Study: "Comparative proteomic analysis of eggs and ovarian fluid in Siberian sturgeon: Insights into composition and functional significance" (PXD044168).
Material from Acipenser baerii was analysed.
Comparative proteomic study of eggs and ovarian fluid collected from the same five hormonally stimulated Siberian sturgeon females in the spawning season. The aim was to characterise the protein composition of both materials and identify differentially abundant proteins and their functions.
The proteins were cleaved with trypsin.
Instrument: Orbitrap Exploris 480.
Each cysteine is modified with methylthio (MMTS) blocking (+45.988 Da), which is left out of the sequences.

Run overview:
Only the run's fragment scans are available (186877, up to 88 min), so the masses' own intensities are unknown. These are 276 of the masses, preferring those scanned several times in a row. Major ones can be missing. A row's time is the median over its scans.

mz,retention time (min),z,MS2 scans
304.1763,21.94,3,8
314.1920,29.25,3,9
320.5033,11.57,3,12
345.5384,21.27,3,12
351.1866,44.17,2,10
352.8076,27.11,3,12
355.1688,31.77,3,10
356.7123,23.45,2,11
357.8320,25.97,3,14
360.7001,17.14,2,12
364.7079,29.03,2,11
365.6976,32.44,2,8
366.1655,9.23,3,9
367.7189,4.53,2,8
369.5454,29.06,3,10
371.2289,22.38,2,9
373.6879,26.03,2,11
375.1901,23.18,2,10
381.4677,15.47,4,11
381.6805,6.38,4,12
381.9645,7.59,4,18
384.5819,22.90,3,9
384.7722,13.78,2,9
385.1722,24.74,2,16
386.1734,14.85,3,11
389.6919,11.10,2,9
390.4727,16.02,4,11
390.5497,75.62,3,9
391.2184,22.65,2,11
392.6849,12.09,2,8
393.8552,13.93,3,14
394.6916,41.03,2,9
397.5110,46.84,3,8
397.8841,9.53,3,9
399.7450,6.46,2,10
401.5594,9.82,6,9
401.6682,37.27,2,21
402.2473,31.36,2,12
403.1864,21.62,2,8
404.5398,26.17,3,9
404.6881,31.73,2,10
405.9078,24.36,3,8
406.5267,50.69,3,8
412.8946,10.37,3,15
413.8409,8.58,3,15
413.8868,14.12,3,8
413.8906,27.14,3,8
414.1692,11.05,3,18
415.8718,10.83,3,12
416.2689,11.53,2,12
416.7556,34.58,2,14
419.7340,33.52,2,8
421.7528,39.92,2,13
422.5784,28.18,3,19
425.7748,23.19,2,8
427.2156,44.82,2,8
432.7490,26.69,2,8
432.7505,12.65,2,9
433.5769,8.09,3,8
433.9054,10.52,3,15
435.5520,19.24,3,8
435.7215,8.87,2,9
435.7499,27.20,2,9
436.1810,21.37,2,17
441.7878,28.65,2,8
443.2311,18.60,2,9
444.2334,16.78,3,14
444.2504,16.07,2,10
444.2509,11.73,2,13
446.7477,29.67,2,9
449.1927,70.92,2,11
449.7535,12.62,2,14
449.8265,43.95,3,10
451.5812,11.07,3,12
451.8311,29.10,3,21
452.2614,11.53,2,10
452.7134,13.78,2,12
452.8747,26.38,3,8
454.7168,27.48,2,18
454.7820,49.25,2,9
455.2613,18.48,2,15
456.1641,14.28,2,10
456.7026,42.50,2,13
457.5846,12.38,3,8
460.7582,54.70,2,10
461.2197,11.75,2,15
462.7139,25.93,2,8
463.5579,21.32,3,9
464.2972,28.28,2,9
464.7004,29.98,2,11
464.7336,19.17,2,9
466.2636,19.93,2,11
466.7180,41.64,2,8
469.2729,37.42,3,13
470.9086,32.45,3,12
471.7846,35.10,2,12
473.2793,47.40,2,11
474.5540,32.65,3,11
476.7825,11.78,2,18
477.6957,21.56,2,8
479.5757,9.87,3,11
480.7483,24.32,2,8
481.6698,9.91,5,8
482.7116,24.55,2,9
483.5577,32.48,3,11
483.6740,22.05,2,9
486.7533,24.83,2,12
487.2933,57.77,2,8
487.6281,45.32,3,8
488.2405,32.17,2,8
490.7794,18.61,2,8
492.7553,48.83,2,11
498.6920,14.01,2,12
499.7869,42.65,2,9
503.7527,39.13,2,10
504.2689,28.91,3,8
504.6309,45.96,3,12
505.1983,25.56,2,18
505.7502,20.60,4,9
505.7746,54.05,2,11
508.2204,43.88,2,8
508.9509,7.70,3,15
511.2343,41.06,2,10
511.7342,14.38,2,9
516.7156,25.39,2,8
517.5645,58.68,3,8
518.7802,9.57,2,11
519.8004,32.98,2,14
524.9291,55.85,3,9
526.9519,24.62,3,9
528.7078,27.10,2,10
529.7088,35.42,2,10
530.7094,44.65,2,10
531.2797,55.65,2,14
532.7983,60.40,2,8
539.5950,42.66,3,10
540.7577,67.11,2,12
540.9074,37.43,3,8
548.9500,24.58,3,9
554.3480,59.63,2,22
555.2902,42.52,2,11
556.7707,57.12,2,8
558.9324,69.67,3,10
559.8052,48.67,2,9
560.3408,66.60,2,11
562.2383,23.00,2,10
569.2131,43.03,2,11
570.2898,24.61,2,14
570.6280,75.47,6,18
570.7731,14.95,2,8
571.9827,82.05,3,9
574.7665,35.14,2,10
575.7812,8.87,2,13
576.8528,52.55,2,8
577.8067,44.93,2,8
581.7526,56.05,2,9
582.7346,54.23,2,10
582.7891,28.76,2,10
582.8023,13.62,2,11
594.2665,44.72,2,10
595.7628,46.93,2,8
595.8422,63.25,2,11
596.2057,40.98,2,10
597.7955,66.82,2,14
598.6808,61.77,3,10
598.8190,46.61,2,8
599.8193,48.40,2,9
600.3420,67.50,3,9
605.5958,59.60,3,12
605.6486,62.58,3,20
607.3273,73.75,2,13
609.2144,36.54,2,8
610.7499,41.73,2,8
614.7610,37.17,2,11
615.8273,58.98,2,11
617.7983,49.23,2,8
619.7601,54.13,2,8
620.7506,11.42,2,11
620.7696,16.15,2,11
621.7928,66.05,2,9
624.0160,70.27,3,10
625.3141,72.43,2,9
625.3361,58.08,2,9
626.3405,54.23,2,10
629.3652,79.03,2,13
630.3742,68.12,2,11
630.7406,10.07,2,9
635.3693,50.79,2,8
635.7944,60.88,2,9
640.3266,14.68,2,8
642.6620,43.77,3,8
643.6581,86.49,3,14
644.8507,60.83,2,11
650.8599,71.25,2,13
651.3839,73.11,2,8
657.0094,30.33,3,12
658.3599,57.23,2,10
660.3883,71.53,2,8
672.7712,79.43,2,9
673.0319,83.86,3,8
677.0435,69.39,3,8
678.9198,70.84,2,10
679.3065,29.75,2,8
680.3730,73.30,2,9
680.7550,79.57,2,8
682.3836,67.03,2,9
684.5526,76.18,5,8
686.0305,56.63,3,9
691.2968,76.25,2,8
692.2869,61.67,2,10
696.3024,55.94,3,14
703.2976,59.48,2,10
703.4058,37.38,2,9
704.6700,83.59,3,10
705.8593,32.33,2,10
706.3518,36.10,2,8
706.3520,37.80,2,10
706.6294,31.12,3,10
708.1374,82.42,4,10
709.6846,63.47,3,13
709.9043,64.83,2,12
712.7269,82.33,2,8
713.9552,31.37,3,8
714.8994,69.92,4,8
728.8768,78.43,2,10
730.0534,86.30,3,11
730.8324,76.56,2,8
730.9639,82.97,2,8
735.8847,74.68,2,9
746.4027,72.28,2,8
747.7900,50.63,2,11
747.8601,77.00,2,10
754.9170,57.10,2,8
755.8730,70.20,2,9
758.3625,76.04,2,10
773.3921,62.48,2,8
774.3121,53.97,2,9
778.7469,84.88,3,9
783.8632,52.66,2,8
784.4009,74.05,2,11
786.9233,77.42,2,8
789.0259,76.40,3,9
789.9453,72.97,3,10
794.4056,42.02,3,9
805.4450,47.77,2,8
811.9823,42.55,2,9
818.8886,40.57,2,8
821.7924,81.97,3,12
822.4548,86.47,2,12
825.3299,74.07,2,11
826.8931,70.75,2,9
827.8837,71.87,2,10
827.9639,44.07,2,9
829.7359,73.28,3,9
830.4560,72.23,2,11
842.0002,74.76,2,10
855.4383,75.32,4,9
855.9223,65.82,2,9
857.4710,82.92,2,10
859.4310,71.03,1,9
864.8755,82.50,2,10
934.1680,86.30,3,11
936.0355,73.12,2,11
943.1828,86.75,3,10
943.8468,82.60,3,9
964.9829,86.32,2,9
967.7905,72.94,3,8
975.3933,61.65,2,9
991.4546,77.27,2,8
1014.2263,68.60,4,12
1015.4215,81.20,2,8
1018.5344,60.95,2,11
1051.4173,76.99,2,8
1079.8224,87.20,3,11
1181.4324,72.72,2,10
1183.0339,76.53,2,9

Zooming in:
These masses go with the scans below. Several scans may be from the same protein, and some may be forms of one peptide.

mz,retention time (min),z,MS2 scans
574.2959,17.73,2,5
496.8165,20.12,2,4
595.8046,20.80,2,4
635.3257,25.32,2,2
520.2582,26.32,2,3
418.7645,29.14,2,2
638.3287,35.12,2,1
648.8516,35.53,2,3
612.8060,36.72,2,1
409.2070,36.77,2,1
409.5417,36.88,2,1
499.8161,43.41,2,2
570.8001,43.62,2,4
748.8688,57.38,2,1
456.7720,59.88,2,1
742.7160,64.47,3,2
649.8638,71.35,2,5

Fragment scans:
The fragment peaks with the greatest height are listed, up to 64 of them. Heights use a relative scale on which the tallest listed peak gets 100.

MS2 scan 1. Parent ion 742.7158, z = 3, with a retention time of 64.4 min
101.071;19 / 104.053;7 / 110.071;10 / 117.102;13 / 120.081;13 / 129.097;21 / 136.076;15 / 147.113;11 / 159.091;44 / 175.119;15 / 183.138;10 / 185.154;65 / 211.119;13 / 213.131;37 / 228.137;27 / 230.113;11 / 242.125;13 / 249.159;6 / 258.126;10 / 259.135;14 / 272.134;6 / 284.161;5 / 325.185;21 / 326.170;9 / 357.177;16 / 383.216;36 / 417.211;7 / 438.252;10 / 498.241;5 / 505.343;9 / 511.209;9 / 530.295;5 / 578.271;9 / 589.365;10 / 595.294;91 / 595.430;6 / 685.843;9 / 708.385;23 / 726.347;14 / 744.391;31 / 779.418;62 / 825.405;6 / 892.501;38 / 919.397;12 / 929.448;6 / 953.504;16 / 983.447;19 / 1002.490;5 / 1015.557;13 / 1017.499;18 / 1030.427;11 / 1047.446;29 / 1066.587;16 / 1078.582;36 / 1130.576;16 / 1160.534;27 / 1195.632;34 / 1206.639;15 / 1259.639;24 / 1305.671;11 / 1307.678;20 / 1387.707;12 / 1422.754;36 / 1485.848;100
Rank 1: VLSTASQTMTQWLAIPDHAR
Probability: 0.99
Other candidates: none close
Protein: Enoyl-CoA delta isomerase 1, mitochondrial (EOD39_0220, A0A444UBA8, Acipenser ruthenus)
Peak assignments:
mz,ion
101.071,imm(Q)
104.053,imm(M)
110.071,imm(H)
159.091,imm(W)
175.119,y1
326.170,int(IPD)
383.216,y3
498.241,y4
578.271,y5-NH3
595.294,y5
708.385,y6
779.418,y7
892.501,y8
1002.490,b10-H2O
1078.582,y9
1206.639,y10
1307.678,y11

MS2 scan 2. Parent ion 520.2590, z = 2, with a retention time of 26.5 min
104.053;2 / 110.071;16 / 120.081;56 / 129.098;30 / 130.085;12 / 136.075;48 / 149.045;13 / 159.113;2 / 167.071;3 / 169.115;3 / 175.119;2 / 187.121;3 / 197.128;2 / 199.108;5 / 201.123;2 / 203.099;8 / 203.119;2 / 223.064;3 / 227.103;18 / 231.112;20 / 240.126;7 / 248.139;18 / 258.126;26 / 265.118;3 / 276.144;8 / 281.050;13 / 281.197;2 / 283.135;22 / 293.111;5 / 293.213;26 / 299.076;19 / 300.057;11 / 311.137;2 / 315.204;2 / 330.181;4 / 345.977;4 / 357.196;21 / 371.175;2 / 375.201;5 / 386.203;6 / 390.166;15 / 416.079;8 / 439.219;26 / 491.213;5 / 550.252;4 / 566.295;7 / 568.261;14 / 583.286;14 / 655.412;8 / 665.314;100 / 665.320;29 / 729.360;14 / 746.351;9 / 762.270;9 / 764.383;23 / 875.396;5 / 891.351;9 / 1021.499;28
Rank 1: QFVPEYEK
Probability: 0.95
Other candidates: none close
Protein: Protein disulfide-isomerase A4 (EOD39_5027, A0A444UFU9, Acipenser ruthenus)
Peak assignments:
mz,ion
120.081,imm(F)
130.085,y1-NH3
136.075,imm(Y)
197.128,int(VP)
199.108,int(PE-CO)
227.103,int(PE)
248.139,a2
258.126,b2-H2O
265.118,int(EY-CO)
293.111,int(EY)
357.196,b3-H2O
375.201,b3
390.166,int(PEY)
439.219,y3
550.252,y4-H2O
568.261,y4
583.286,b5-H2O
665.314,y5
746.351,b6-H2O
764.383,y6
875.396,b7-H2O

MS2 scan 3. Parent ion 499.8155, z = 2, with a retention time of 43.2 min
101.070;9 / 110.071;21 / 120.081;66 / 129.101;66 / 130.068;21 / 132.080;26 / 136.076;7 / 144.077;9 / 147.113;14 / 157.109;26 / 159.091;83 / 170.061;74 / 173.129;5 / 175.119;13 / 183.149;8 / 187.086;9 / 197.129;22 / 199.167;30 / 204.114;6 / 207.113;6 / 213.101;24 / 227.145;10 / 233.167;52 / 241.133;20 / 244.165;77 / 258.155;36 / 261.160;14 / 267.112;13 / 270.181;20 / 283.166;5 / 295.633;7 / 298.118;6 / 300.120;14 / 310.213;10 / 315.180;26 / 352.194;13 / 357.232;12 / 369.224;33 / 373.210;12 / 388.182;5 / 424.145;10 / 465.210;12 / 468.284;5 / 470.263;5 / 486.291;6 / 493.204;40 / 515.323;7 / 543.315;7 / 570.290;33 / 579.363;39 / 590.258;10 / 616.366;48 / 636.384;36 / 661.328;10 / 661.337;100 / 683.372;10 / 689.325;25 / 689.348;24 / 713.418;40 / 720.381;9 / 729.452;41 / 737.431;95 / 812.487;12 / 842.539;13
Rank 1: GVILTSALPK
Probability: 0.99
Other candidates: none close
Protein: a variant or close relative of Enoyl-CoA delta isomerase 1, mitochondrial (EOD39_0220, A0A444UBA8, Acipenser ruthenus)
Peak assignments:
mz,ion
129.101,a2
147.113,y1
244.165,y2
270.181,b3
515.323,y5
616.366,y6
729.452,y7
842.539,y8

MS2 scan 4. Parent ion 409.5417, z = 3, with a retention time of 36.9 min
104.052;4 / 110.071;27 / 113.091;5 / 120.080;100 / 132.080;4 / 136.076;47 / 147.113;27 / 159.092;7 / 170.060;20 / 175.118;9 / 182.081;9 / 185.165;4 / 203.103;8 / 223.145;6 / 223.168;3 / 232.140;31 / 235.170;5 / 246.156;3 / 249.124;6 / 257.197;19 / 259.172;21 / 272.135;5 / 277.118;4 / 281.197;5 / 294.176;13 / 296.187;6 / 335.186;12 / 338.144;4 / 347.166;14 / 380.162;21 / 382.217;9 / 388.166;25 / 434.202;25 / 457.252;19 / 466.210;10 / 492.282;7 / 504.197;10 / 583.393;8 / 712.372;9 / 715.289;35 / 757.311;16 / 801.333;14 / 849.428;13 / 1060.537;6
Rank 1: FEVHGYPTFK picked at isotope +2
Probability: 0.98
Other candidates: none close
Protein: a variant or close relative of Protein disulfide-isomerase A4 (EOD39_5027, A0A444UFU9, Acipenser ruthenus)
Peak assignments:
mz,ion
110.071,imm(H)
120.080,imm(F)
136.076,imm(Y)
147.113,y1
249.124,a2
277.118,b2
294.176,y2
466.210,b8(2+)
492.282,y4
712.372,y6
849.428,y7

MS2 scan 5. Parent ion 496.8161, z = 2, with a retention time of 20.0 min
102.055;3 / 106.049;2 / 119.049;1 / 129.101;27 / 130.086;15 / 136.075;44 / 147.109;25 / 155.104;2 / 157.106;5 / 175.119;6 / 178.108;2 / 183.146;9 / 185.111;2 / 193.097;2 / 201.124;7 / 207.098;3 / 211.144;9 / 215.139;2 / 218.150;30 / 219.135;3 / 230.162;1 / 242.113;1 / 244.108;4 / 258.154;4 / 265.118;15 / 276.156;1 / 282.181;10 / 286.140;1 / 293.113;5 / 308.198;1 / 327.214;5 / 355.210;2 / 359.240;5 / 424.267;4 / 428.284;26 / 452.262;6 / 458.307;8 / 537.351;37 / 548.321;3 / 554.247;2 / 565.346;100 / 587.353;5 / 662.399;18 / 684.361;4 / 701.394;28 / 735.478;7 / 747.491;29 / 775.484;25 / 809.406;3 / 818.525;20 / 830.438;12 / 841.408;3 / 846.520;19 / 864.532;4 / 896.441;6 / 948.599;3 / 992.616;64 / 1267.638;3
Rank 1: RTPPIPLAK
Probability: 0.99
Other candidates: none close
Protein: a variant or close relative of Protein disulfide-isomerase A4 (EOD39_5027, A0A444UFU9, Acipenser ruthenus)
Peak assignments:
mz,ion
129.101,y1-H2O
130.086,y1-NH3
201.124,y2-NH3
211.144,int(PI)
218.150,y2
230.162,a2
258.154,b2
282.181,int(PLA)
308.198,int(PPI)
327.214,a3
355.210,b3
424.267,a4
428.284,y4
452.262,b4
537.351,a5
548.321,b5-NH3
565.346,b5
662.399,b6
735.478,y7
747.491,a7
775.484,b7
818.525,a8
846.520,b8
Likely co-fragmented peptide: YENEVALR (2+), giving y1 175.119, b2 293.113, y3 359.240, y4 458.307, y5 587.353, y6 701.394, y7 830.438

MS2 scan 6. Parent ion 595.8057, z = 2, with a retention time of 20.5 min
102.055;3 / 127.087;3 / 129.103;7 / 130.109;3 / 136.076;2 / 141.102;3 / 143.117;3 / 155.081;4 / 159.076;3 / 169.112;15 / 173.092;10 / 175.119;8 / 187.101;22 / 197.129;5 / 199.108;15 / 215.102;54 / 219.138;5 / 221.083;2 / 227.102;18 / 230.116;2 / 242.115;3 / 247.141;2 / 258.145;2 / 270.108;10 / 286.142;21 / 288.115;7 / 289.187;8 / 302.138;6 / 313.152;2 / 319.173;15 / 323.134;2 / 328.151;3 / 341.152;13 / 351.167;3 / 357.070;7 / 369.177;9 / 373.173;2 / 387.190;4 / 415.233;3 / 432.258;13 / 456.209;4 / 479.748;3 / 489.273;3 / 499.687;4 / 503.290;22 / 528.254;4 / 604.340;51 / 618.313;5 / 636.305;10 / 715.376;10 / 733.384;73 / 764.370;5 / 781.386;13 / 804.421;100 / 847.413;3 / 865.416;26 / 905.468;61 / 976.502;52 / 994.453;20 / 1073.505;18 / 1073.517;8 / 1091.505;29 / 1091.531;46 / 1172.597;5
Rank 1: VDATAETALGSR
Probability: 0.99
Other candidates: none close
Protein: Protein disulfide-isomerase A4 (EOD39_5027, A0A444UFU9, Acipenser ruthenus)
Peak assignments:
mz,ion
102.055,imm(E)
155.081,int(AT-H2O)
173.092,int(AT)
175.119,y1
215.102,b2
258.145,a3
286.142,b3
319.173,y3
369.177,b4-H2O
373.173,int(ATAE)
387.190,b4
415.233,y4-NH3
432.258,y4
479.748,y10-H2O(2+)
503.290,y5
604.340,y6
715.376,y7-H2O
733.384,y7
804.421,y8
905.468,y9
976.502,y10
1073.517,y11-H2O
1091.531,y11

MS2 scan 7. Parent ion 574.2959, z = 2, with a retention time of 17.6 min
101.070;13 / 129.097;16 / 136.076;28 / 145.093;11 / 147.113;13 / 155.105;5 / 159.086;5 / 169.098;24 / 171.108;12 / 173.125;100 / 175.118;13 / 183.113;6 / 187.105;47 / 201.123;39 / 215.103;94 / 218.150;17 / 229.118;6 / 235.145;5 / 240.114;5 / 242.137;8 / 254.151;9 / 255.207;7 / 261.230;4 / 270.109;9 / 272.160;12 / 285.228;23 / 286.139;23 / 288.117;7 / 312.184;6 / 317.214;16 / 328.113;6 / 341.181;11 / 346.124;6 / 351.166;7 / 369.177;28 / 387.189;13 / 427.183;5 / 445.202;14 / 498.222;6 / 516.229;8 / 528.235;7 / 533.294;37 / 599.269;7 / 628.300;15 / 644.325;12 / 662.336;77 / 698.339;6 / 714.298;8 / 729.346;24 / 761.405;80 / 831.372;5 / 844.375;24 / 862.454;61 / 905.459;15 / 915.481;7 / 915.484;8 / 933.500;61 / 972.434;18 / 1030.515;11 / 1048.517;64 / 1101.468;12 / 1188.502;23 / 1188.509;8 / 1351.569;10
Rank 1: VDATVESEVAK
Probability: 0.99
Other candidates: none close
Protein: a variant or close relative of Protein disulfide-isomerase A4 (EOD39_5027, A0A444UFU9, Acipenser ruthenus)
Peak assignments:
mz,ion
147.113,y1
187.105,a2
201.123,y2-NH3
215.103,b2
218.150,y2
229.118,int(VE)
270.109,int(DAT-H2O)
286.139,b3
288.117,int(DAT)
328.113,int(ESE-H2O)
346.124,int(ESE)
369.177,b4-H2O
387.189,b4
533.294,y5
644.325,y6-H2O
662.336,y6
761.405,y7
831.372,b8
862.454,y8
915.481,y9-H2O
933.500,y9
1030.515,y10-H2O
1048.517,y10
Likely co-fragmented peptide: TVAVYSEQDTGQMHR (3+), giving y1 175.118, b3 272.160, y5 628.300, y6 729.346, y7 844.375, y8 972.434, y9 1101.468, y10 1188.509, y11 1351.569

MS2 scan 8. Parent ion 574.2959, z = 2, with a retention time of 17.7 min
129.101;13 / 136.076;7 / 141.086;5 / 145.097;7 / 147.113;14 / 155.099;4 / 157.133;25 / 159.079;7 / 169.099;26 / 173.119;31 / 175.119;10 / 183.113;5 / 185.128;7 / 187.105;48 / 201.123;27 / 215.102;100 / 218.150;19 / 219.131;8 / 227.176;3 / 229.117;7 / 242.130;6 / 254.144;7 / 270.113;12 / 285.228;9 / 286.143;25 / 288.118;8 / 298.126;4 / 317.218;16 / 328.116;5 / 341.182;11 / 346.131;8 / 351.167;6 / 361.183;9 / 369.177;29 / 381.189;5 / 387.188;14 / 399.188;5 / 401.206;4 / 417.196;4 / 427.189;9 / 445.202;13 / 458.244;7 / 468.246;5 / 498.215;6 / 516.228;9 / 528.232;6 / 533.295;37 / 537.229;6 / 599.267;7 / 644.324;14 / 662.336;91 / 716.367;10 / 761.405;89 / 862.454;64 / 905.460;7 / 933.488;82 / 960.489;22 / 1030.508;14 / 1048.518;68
The same precursor as scan 7 and at about the same time. The peaks in common include that scan's y1, y2, y5, y6, y7, y8, y9 and y10.
Rank 1: VDATVESEVAK
Probability: 0.99
Other candidates: none close
Protein: a variant or close relative of Protein disulfide-isomerase A4 (EOD39_5027, A0A444UFU9, Acipenser ruthenus)
Peak assignments:
mz,ion
129.101,y1-H2O
147.113,y1
201.123,y2-NH3
215.102,b2
218.150,y2
229.117,int(VE)
286.143,b3
288.118,int(DAT)
317.218,y3
369.177,b4-H2O
387.188,b4
401.206,int(ATVE)
417.196,int(TVES)
458.244,y9-H2O(2+)
468.246,b5-H2O
533.295,y5
644.324,y6-H2O
662.336,y6
761.405,y7
862.454,y8
933.488,y9
1030.508,y10-H2O
1048.518,y10

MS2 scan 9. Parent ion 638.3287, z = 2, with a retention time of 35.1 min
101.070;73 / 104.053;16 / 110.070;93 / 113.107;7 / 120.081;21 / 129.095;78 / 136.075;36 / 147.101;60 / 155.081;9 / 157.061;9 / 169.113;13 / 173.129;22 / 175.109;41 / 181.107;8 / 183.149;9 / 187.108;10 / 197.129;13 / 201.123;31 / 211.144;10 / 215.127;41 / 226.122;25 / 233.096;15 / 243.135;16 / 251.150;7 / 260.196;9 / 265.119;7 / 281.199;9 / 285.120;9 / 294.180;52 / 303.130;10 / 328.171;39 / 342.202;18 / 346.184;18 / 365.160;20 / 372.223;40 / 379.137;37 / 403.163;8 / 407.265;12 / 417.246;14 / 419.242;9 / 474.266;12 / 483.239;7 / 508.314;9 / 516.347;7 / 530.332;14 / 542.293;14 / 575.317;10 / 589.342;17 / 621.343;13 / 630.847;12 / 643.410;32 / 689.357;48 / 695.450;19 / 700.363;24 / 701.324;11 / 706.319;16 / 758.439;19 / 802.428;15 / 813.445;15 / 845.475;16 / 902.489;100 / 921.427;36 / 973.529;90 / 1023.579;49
Rank 1: SSQAGSDILLER
Probability: 0.99
Other candidates: none close
Protein: 3-hydroxyisobutyryl-CoA hydrolase (EOD39_3110, A0A444UQ31, Acipenser ruthenus)
Peak assignments:
mz,ion
101.070,imm(Q)
157.061,b2-H2O
285.120,b3-H2O
303.130,b3
342.202,int(DIL)
417.246,y3
530.332,y4
542.293,y10-H2O(2+)
643.410,y5
758.439,y6
845.475,y7
902.489,y8
973.529,y9

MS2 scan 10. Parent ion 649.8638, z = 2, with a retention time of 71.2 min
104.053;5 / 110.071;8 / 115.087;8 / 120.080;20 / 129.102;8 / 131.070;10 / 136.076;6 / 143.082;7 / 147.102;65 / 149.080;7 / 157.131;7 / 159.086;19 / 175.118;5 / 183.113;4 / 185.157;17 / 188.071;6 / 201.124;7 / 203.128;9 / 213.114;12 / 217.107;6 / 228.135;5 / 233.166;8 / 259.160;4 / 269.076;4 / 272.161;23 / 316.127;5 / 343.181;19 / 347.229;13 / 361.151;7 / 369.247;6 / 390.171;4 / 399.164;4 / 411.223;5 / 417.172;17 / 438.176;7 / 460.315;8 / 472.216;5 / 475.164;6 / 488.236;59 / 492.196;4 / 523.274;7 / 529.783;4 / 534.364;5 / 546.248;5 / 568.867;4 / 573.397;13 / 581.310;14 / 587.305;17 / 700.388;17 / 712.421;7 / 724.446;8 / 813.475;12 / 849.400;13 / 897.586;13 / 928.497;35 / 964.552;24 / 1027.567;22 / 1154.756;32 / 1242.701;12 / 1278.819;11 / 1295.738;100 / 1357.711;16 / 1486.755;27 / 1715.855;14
Rank 1: TGLVDLLVPEDK
Probability: 0.99
Other candidates: none close
Protein: Enoyl-CoA delta isomerase 1, mitochondrial (EOD39_0220, A0A444UBA8, Acipenser ruthenus)
Peak assignments:
mz,ion
129.102,y1-H2O
272.161,b3
488.236,y4
587.305,y5
700.388,y6
712.421,b7
813.475,y7
928.497,y8
1027.567,y9

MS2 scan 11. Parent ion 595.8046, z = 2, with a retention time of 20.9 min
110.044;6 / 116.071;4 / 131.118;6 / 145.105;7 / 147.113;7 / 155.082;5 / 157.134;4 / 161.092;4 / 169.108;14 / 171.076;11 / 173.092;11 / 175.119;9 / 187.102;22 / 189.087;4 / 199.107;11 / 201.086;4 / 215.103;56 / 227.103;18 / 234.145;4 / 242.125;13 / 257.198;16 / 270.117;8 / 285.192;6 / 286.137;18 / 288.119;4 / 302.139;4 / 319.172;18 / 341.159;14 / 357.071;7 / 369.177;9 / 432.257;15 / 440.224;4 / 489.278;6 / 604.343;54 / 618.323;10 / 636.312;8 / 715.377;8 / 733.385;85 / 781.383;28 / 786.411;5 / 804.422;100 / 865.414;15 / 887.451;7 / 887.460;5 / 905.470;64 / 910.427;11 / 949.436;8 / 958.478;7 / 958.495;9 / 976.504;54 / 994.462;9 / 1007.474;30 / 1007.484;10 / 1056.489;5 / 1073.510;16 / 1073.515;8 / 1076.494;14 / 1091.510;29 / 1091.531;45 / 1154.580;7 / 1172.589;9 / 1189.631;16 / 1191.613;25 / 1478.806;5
Same precursor as scan 6 and at about the same time. Shared peaks include that scan's y3, y4, y6, y7, y8, y9, y10 and y11.
Rank 1: VDATAETALGSR
Probability: 0.99
Other candidates: none close
Protein: Protein disulfide-isomerase A4 (EOD39_5027, A0A444UFU9, Acipenser ruthenus)
Peak assignments:
mz,ion
155.082,int(AT-H2O)
173.092,int(AT)
175.119,y1
201.086,int(AE)
215.103,b2
286.137,b3
288.119,int(DAT)
319.172,y3
369.177,b4-H2O
432.257,y4
604.343,y6
715.377,y7-H2O
733.385,y7
786.411,y8-H2O
804.422,y8
887.460,y9-H2O
905.470,y9
958.495,y10-H2O
976.504,y10
1073.515,y11-H2O
1091.531,y11

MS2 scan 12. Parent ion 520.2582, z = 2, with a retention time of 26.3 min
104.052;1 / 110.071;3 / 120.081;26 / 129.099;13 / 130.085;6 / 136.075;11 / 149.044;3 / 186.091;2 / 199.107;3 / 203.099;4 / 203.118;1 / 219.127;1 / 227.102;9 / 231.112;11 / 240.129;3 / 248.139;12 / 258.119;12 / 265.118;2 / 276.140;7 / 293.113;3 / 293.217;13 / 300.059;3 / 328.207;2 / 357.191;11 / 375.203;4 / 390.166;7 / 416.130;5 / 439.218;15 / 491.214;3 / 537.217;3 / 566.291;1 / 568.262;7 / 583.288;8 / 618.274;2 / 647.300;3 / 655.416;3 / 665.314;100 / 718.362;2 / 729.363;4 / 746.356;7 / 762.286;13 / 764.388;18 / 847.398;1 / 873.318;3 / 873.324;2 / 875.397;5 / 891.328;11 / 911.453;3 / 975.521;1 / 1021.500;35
Same precursor as scan 2 and at about the same time. Shared peaks include scan 2's b3, y3, y4, y5 and y6.
Rank 1: QFVPEYEK
Probability: 0.99
Other candidates: none close
Protein: Protein disulfide-isomerase A4 (EOD39_5027, A0A444UFU9, Acipenser ruthenus)
Peak assignments:
mz,ion
120.081,imm(F)
130.085,y1-NH3
136.075,imm(Y)
199.107,int(PE-CO)
227.102,int(PE)
248.139,a2
265.118,int(EY-CO)
293.113,int(EY)
357.191,b3-H2O
375.203,b3
390.166,int(PEY)
439.218,y3
568.262,y4
583.288,b5-H2O
647.300,y5-H2O
665.314,y5
746.356,b6-H2O
764.388,y6
875.397,b7-H2O
911.453,y7

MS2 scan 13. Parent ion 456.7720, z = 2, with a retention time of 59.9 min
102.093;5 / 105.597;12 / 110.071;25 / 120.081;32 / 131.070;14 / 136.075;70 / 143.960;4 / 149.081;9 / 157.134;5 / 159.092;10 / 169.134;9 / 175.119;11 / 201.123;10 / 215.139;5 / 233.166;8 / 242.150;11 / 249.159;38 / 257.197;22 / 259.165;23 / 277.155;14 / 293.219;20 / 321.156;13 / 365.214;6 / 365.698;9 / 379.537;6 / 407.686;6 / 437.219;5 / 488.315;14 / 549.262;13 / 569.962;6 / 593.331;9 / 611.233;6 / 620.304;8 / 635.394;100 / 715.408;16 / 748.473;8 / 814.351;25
Rank 1: YIFLSIR picked at isotope +1
Probability: 0.95
Other candidates: none close
Protein: Prolyl endopeptidase (EOD39_2950, A0A444TXB5, Acipenser ruthenus)
Peak assignments:
mz,ion
120.081,imm(F)
136.075,imm(Y)
175.119,y1
201.123,int(LS)
249.159,a2
277.155,b2
488.315,y4
635.394,y5
748.473,y6

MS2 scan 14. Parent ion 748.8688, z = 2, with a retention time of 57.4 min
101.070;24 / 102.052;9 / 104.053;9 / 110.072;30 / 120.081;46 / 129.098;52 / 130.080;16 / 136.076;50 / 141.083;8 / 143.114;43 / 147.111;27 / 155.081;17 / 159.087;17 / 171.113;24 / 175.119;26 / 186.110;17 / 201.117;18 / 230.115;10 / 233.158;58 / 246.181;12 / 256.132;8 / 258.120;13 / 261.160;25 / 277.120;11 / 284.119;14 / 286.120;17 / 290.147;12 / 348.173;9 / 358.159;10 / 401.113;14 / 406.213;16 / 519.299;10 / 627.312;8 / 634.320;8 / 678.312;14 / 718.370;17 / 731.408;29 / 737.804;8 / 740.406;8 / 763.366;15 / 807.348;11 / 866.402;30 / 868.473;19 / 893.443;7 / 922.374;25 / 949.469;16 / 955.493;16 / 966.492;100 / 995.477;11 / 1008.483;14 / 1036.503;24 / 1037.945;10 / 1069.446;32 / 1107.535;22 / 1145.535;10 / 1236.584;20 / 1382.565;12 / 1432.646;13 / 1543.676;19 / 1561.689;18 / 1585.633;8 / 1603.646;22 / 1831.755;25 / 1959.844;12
Rank 1: LFEASSVEDIMQK
Probability: 0.99
Other candidates: none close
Protein: 3-hydroxyisobutyryl-CoA hydrolase (EOD39_3110, A0A444UQ31, Acipenser ruthenus)
Peak assignments:
mz,ion
101.070,imm(Q)
104.053,imm(M)
120.081,imm(F)
147.111,y1
261.160,b2
406.213,y3
519.299,y4
634.320,y5
763.366,y6
949.469,y8
1036.503,y9
1107.535,y10
1236.584,y11

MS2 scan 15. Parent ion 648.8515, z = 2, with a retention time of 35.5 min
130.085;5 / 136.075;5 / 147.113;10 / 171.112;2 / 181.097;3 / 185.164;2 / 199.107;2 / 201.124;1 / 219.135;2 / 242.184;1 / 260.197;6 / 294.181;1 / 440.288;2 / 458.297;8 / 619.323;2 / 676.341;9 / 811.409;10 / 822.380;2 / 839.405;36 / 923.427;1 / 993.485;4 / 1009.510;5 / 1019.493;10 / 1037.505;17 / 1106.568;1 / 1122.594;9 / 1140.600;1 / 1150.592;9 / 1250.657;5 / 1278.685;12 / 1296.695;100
Rank 1: RFEVSGYPTLK
Probability: 0.99
Other candidates: none close
Protein: Protein disulfide-isomerase A4 (EOD39_5027, A0A444UFU9, Acipenser ruthenus)
Peak assignments:
mz,ion
130.085,y1-NH3
136.075,imm(Y)
147.113,y1
171.112,int(PT-CO)
181.097,int(PT-H2O)
199.107,int(PT)
242.184,y2-H2O
260.197,y2
440.288,y4-H2O
458.297,y4
619.323,b5
676.341,b6
811.409,a7
822.380,b7-NH3
839.405,b7
1009.510,a9
1019.493,b9-H2O
1037.505,b9
1122.594,y10-H2O
1140.600,y10
1150.592,b10
1296.695,precursor

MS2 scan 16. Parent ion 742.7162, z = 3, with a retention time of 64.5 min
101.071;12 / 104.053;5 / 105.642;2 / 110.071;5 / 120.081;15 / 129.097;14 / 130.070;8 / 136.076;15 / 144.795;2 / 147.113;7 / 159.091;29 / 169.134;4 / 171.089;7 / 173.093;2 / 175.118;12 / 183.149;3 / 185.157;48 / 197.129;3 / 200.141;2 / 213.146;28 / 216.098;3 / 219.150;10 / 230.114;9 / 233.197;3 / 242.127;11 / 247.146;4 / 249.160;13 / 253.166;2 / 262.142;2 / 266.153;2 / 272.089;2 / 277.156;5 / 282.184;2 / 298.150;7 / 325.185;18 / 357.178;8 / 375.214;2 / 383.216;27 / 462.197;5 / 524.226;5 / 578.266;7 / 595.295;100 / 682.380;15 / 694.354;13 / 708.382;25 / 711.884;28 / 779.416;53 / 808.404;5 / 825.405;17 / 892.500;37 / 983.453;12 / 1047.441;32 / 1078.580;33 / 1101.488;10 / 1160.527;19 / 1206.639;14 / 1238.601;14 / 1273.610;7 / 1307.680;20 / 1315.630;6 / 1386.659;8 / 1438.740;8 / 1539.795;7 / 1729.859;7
The same precursor as scan 1 and at about the same time. The peaks in common include scan 1's y3, y5, y6, y7, y8, y9, y10 and y11.
Rank 1: VLSTASQTMTQWLAIPDHAR
Probability: 0.99
Other candidates: none close
Protein: Enoyl-CoA delta isomerase 1, mitochondrial (EOD39_0220, A0A444UBA8, Acipenser ruthenus)
Peak assignments:
mz,ion
101.071,imm(Q)
104.053,imm(M)
110.071,imm(H)
159.091,imm(W)
173.093,int(TA)
175.118,y1
216.098,int(SQ)
230.114,int(QT)
282.184,b3-H2O
298.150,y5(2+)
383.216,y3
578.266,y5-NH3
595.295,y5
708.382,y6
779.416,y7
825.405,y14-H2O(2+)
892.500,y8
1078.580,y9
1206.639,y10
1307.680,y11
1438.740,y12
1539.795,y13

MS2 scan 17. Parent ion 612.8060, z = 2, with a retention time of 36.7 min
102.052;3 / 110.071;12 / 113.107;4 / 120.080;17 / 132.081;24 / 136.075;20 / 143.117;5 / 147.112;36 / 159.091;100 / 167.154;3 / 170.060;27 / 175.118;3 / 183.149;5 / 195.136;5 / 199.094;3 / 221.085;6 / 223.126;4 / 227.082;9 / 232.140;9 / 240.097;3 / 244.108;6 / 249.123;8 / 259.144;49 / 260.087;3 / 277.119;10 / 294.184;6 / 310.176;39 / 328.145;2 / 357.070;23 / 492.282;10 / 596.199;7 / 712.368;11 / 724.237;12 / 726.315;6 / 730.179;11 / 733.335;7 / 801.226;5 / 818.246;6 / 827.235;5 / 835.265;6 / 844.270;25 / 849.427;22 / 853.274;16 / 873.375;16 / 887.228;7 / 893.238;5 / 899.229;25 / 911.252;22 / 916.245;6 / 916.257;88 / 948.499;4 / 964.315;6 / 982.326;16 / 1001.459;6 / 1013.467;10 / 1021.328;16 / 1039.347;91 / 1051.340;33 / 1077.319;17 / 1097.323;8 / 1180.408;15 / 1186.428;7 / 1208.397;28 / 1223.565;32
Rank 1: FEVHGYPTFK
Probability: 0.99
Other candidates: none close
Protein: a variant or close relative of Protein disulfide-isomerase A4 (EOD39_5027, A0A444UFU9, Acipenser ruthenus)
Peak assignments:
mz,ion
110.071,imm(H)
120.080,imm(F)
136.075,imm(Y)
147.112,y1
249.123,a2
277.119,b2
294.184,y2
492.282,y4
712.368,y6
733.335,b6
849.427,y7
948.499,y8

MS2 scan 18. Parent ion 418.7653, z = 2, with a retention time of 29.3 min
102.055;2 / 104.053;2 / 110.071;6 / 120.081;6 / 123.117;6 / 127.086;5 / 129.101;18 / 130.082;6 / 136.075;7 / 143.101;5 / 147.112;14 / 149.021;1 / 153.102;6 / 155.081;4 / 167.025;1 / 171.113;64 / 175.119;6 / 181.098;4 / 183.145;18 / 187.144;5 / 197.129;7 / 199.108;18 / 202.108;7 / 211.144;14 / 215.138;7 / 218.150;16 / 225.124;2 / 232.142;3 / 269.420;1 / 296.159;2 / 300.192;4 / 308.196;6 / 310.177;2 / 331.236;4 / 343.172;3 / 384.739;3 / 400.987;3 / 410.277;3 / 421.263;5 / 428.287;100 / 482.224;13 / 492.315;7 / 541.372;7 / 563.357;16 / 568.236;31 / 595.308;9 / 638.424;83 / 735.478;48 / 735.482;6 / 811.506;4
Against scan 5, this peptide measures about 156.10 Da lighter. Recurring here: scan 5's y2, y4 and y7. Shifted by that mass: that scan's b3 to 199.108 (b2 here), b4 to 296.159 (b3 here).
Rank 1: TPPIPLAK
Probability: 0.99
Other candidates: none close
Protein: a variant or close relative of Protein disulfide-isomerase A4 (EOD39_5027, A0A444UFU9, Acipenser ruthenus)
Peak assignments:
mz,ion
129.101,y1-H2O
147.112,y1
171.113,a2
181.098,b2-H2O
199.108,b2
211.144,int(PI)
218.150,y2
296.159,b3
308.196,int(PPI)
331.236,y3
410.277,y4-H2O
428.287,y4
492.315,int(PIPLA)
541.372,y5
638.424,y6
735.478,y7

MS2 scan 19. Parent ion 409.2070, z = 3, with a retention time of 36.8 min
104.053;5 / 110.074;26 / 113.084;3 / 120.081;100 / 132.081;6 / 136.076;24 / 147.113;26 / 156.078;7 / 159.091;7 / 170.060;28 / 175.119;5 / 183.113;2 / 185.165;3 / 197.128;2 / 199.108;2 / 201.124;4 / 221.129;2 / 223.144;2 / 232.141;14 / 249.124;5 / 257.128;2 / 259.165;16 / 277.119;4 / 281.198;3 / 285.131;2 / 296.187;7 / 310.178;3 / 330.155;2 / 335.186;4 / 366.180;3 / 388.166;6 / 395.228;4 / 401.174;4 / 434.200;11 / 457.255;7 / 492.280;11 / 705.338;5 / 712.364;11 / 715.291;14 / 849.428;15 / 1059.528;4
Rank 1: FEVHGYPTFK picked at isotope +1
Probability: 0.99
Other candidates: none close
Protein: a variant or close relative of Protein disulfide-isomerase A4 (EOD39_5027, A0A444UFU9, Acipenser ruthenus)
Peak assignments:
mz,ion
110.074,imm(H)
120.081,imm(F)
136.076,imm(Y)
147.113,y1
199.108,int(PT)
249.124,a2
257.128,b4(2+)
277.119,b2
366.180,int(EVH)
395.228,y3
492.280,y4
712.364,y6
849.428,y7
1059.528,y9-H2O

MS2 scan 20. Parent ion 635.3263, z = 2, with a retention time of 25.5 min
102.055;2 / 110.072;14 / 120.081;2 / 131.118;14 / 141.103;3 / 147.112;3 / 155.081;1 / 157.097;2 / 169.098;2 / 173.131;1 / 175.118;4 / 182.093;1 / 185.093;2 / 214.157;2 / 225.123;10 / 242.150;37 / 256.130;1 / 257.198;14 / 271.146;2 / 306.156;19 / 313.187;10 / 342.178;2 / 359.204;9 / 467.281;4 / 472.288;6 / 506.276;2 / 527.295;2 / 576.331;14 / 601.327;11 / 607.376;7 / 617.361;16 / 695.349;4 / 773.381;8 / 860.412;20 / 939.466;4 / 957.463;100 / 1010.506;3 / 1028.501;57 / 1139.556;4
Rank 1: QLAPEYEKAAK with a sodium ion in place of a proton (+21.982 Da) (unlocalised)
Probability: 0.40
Other candidates: none close
Protein: Protein disulfide-isomerase A4 (EOD39_5027, A0A444UFU9, Acipenser ruthenus), if the peptide is right
Peak assignments:
mz,ion
102.055,imm(E)
141.103,int(AP-CO)
147.112,y1
169.098,int(AP)
214.157,a2
225.123,b2-NH3
242.150,b2
313.187,b3
860.412,y7
957.463,y8
1028.501,y9

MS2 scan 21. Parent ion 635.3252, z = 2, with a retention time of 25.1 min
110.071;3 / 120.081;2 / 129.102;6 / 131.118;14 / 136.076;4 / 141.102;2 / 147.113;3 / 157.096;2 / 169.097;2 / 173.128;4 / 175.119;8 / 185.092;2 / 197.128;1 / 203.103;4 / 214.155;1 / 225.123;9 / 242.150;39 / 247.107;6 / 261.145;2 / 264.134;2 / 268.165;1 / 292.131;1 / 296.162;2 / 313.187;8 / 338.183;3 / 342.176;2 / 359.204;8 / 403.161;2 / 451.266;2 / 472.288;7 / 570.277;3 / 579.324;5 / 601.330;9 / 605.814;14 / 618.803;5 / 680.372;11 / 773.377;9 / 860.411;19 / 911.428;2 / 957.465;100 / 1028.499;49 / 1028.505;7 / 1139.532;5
Rank 1: QLAPEYEKAAK and a sodium ion in place of a proton (+21.982 Da), position not fixed by the fragments
Probability: 0.40
Other candidates: none close
Protein: Protein disulfide-isomerase A4 (EOD39_5027, A0A444UFU9, Acipenser ruthenus), if the peptide is right
Peak assignments:
mz,ion
129.102,y1-H2O
136.076,imm(Y)
141.102,int(AP-CO)
147.113,y1
169.097,int(AP)
214.155,a2
225.123,b2-NH3
242.150,b2
296.162,b3-NH3
313.187,b3
860.411,y7
957.465,y8
1028.505,y9

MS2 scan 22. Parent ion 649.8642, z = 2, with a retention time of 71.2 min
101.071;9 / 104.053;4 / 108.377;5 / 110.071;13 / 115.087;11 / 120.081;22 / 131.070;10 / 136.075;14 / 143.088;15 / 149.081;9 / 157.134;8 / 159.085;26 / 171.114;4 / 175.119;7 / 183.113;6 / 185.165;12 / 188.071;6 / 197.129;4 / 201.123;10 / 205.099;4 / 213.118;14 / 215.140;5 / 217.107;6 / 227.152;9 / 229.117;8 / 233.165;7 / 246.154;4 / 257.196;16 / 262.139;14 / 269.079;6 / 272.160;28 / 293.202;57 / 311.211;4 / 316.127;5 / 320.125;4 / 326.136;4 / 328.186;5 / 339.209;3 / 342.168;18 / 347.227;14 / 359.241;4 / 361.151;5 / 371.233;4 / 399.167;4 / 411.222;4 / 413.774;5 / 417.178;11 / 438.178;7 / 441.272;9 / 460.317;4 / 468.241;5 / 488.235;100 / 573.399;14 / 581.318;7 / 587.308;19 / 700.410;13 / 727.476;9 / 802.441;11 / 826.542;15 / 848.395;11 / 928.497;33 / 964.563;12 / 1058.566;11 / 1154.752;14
The same precursor as scan 10 and at about the same time. The peaks in common include scan 10's b3, y4, y5 and y8.
Rank 1: TGLVDLLVPEDK
Probability: 0.90
Other candidates: none close
Protein: Enoyl-CoA delta isomerase 1, mitochondrial (EOD39_0220, A0A444UBA8, Acipenser ruthenus)
Peak assignments:
mz,ion
262.139,y2
272.160,b3
328.186,int(LVD)
371.233,b4
441.272,int(LVDL)
468.241,b5-H2O
488.235,y4
587.308,y5
928.497,y8

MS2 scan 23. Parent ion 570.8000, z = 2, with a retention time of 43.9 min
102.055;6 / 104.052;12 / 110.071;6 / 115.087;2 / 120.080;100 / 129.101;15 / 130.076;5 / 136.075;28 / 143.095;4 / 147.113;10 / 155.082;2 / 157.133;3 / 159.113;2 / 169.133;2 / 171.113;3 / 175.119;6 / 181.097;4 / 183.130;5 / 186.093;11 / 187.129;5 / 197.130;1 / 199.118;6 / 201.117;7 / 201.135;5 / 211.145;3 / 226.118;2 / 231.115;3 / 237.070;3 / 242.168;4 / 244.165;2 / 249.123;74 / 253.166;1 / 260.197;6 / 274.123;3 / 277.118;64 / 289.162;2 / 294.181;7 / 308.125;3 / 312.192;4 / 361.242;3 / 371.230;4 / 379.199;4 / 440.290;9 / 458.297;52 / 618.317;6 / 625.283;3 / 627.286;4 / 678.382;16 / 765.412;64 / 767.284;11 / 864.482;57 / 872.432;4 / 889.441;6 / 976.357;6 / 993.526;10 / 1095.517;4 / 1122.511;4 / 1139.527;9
Relative to scan 15, this peptide measures about 156.10 Da lighter. Shared peaks include scan 15's y1, y2 and y4.
Rank 1: FEVSGYPTLK
Probability: 0.99
Other candidates: none close
Protein: Protein disulfide-isomerase A4 (EOD39_5027, A0A444UFU9, Acipenser ruthenus)
Peak assignments:
mz,ion
102.055,imm(E)
120.080,imm(F)
129.101,y1-H2O
136.075,imm(Y)
147.113,y1
249.123,a2
260.197,y2
277.118,b2
294.181,int(PTL-H2O)
308.125,int(SGY)
312.192,int(PTL)
361.242,y3
440.290,y4-H2O
458.297,y4
678.382,y6
765.412,y7
864.482,y8
993.526,y9

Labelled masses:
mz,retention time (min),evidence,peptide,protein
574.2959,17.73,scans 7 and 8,VDATVESEVAK,a variant or close relative of Protein disulfide-isomerase A4 (A0A444UFU9)
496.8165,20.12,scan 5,RTPPIPLAK,a variant or close relative of Protein disulfide-isomerase A4 (A0A444UFU9)
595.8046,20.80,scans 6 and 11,VDATAETALGSR,Protein disulfide-isomerase A4 (A0A444UFU9)
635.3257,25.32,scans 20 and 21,"QLAPEYEKAAK plus a sodium ion in place of a proton (+21.982 Da), site not determined (only a guess)","Protein disulfide-isomerase A4 (A0A444UFU9), if the peptide is right"
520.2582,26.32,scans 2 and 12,QFVPEYEK,Protein disulfide-isomerase A4 (A0A444UFU9)
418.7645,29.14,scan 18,TPPIPLAK,a variant or close relative of Protein disulfide-isomerase A4 (A0A444UFU9)
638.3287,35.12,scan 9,SSQAGSDILLER,3-hydroxyisobutyryl-CoA hydrolase (A0A444UQ31)
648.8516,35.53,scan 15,RFEVSGYPTLK,Protein disulfide-isomerase A4 (A0A444UFU9)
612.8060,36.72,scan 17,FEVHGYPTFK,a variant or close relative of Protein disulfide-isomerase A4 (A0A444UFU9)
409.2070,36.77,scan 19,FEVHGYPTFK picked at isotope +1,a variant or close relative of Protein disulfide-isomerase A4 (A0A444UFU9)
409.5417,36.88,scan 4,FEVHGYPTFK picked at isotope +2,a variant or close relative of Protein disulfide-isomerase A4 (A0A444UFU9)
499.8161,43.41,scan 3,GVILTSALPK,"a variant or close relative of Enoyl-CoA delta isomerase 1, mitochondrial (A0A444UBA8)"
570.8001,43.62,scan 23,FEVSGYPTLK,Protein disulfide-isomerase A4 (A0A444UFU9)
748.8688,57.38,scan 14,LFEASSVEDIMQK,3-hydroxyisobutyryl-CoA hydrolase (A0A444UQ31)
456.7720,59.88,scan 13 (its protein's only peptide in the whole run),YIFLSIR picked at isotope +1,Prolyl endopeptidase (A0A444TXB5) (rests on one peptide)
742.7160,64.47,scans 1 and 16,VLSTASQTMTQWLAIPDHAR,"Enoyl-CoA delta isomerase 1, mitochondrial (A0A444UBA8)"
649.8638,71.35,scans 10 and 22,TGLVDLLVPEDK,"Enoyl-CoA delta isomerase 1, mitochondrial (A0A444UBA8)"

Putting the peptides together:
- Scans 1, 3, 10, 16 and 22: 3 peptides of Enoyl-CoA delta isomerase 1, mitochondrial (EOD39_0220, A0A444UBA8, Acipenser ruthenus) or of its close relatives.
- Scans 2, 4, 5, 6, 7, 8, 11, 12, 15, 17, 18, 19 and 23: 8 peptides of Protein disulfide-isomerase A4 (EOD39_5027, A0A444UFU9, Acipenser ruthenus) or of its close relatives. Scans 20 and 21 may belong here too.
- Scans 9 and 14: 2 peptides of 3-hydroxyisobutyryl-CoA hydrolase (EOD39_3110, A0A444UQ31, Acipenser ruthenus). These scans cover residues 2-13 and 206-218 of its 321 residues.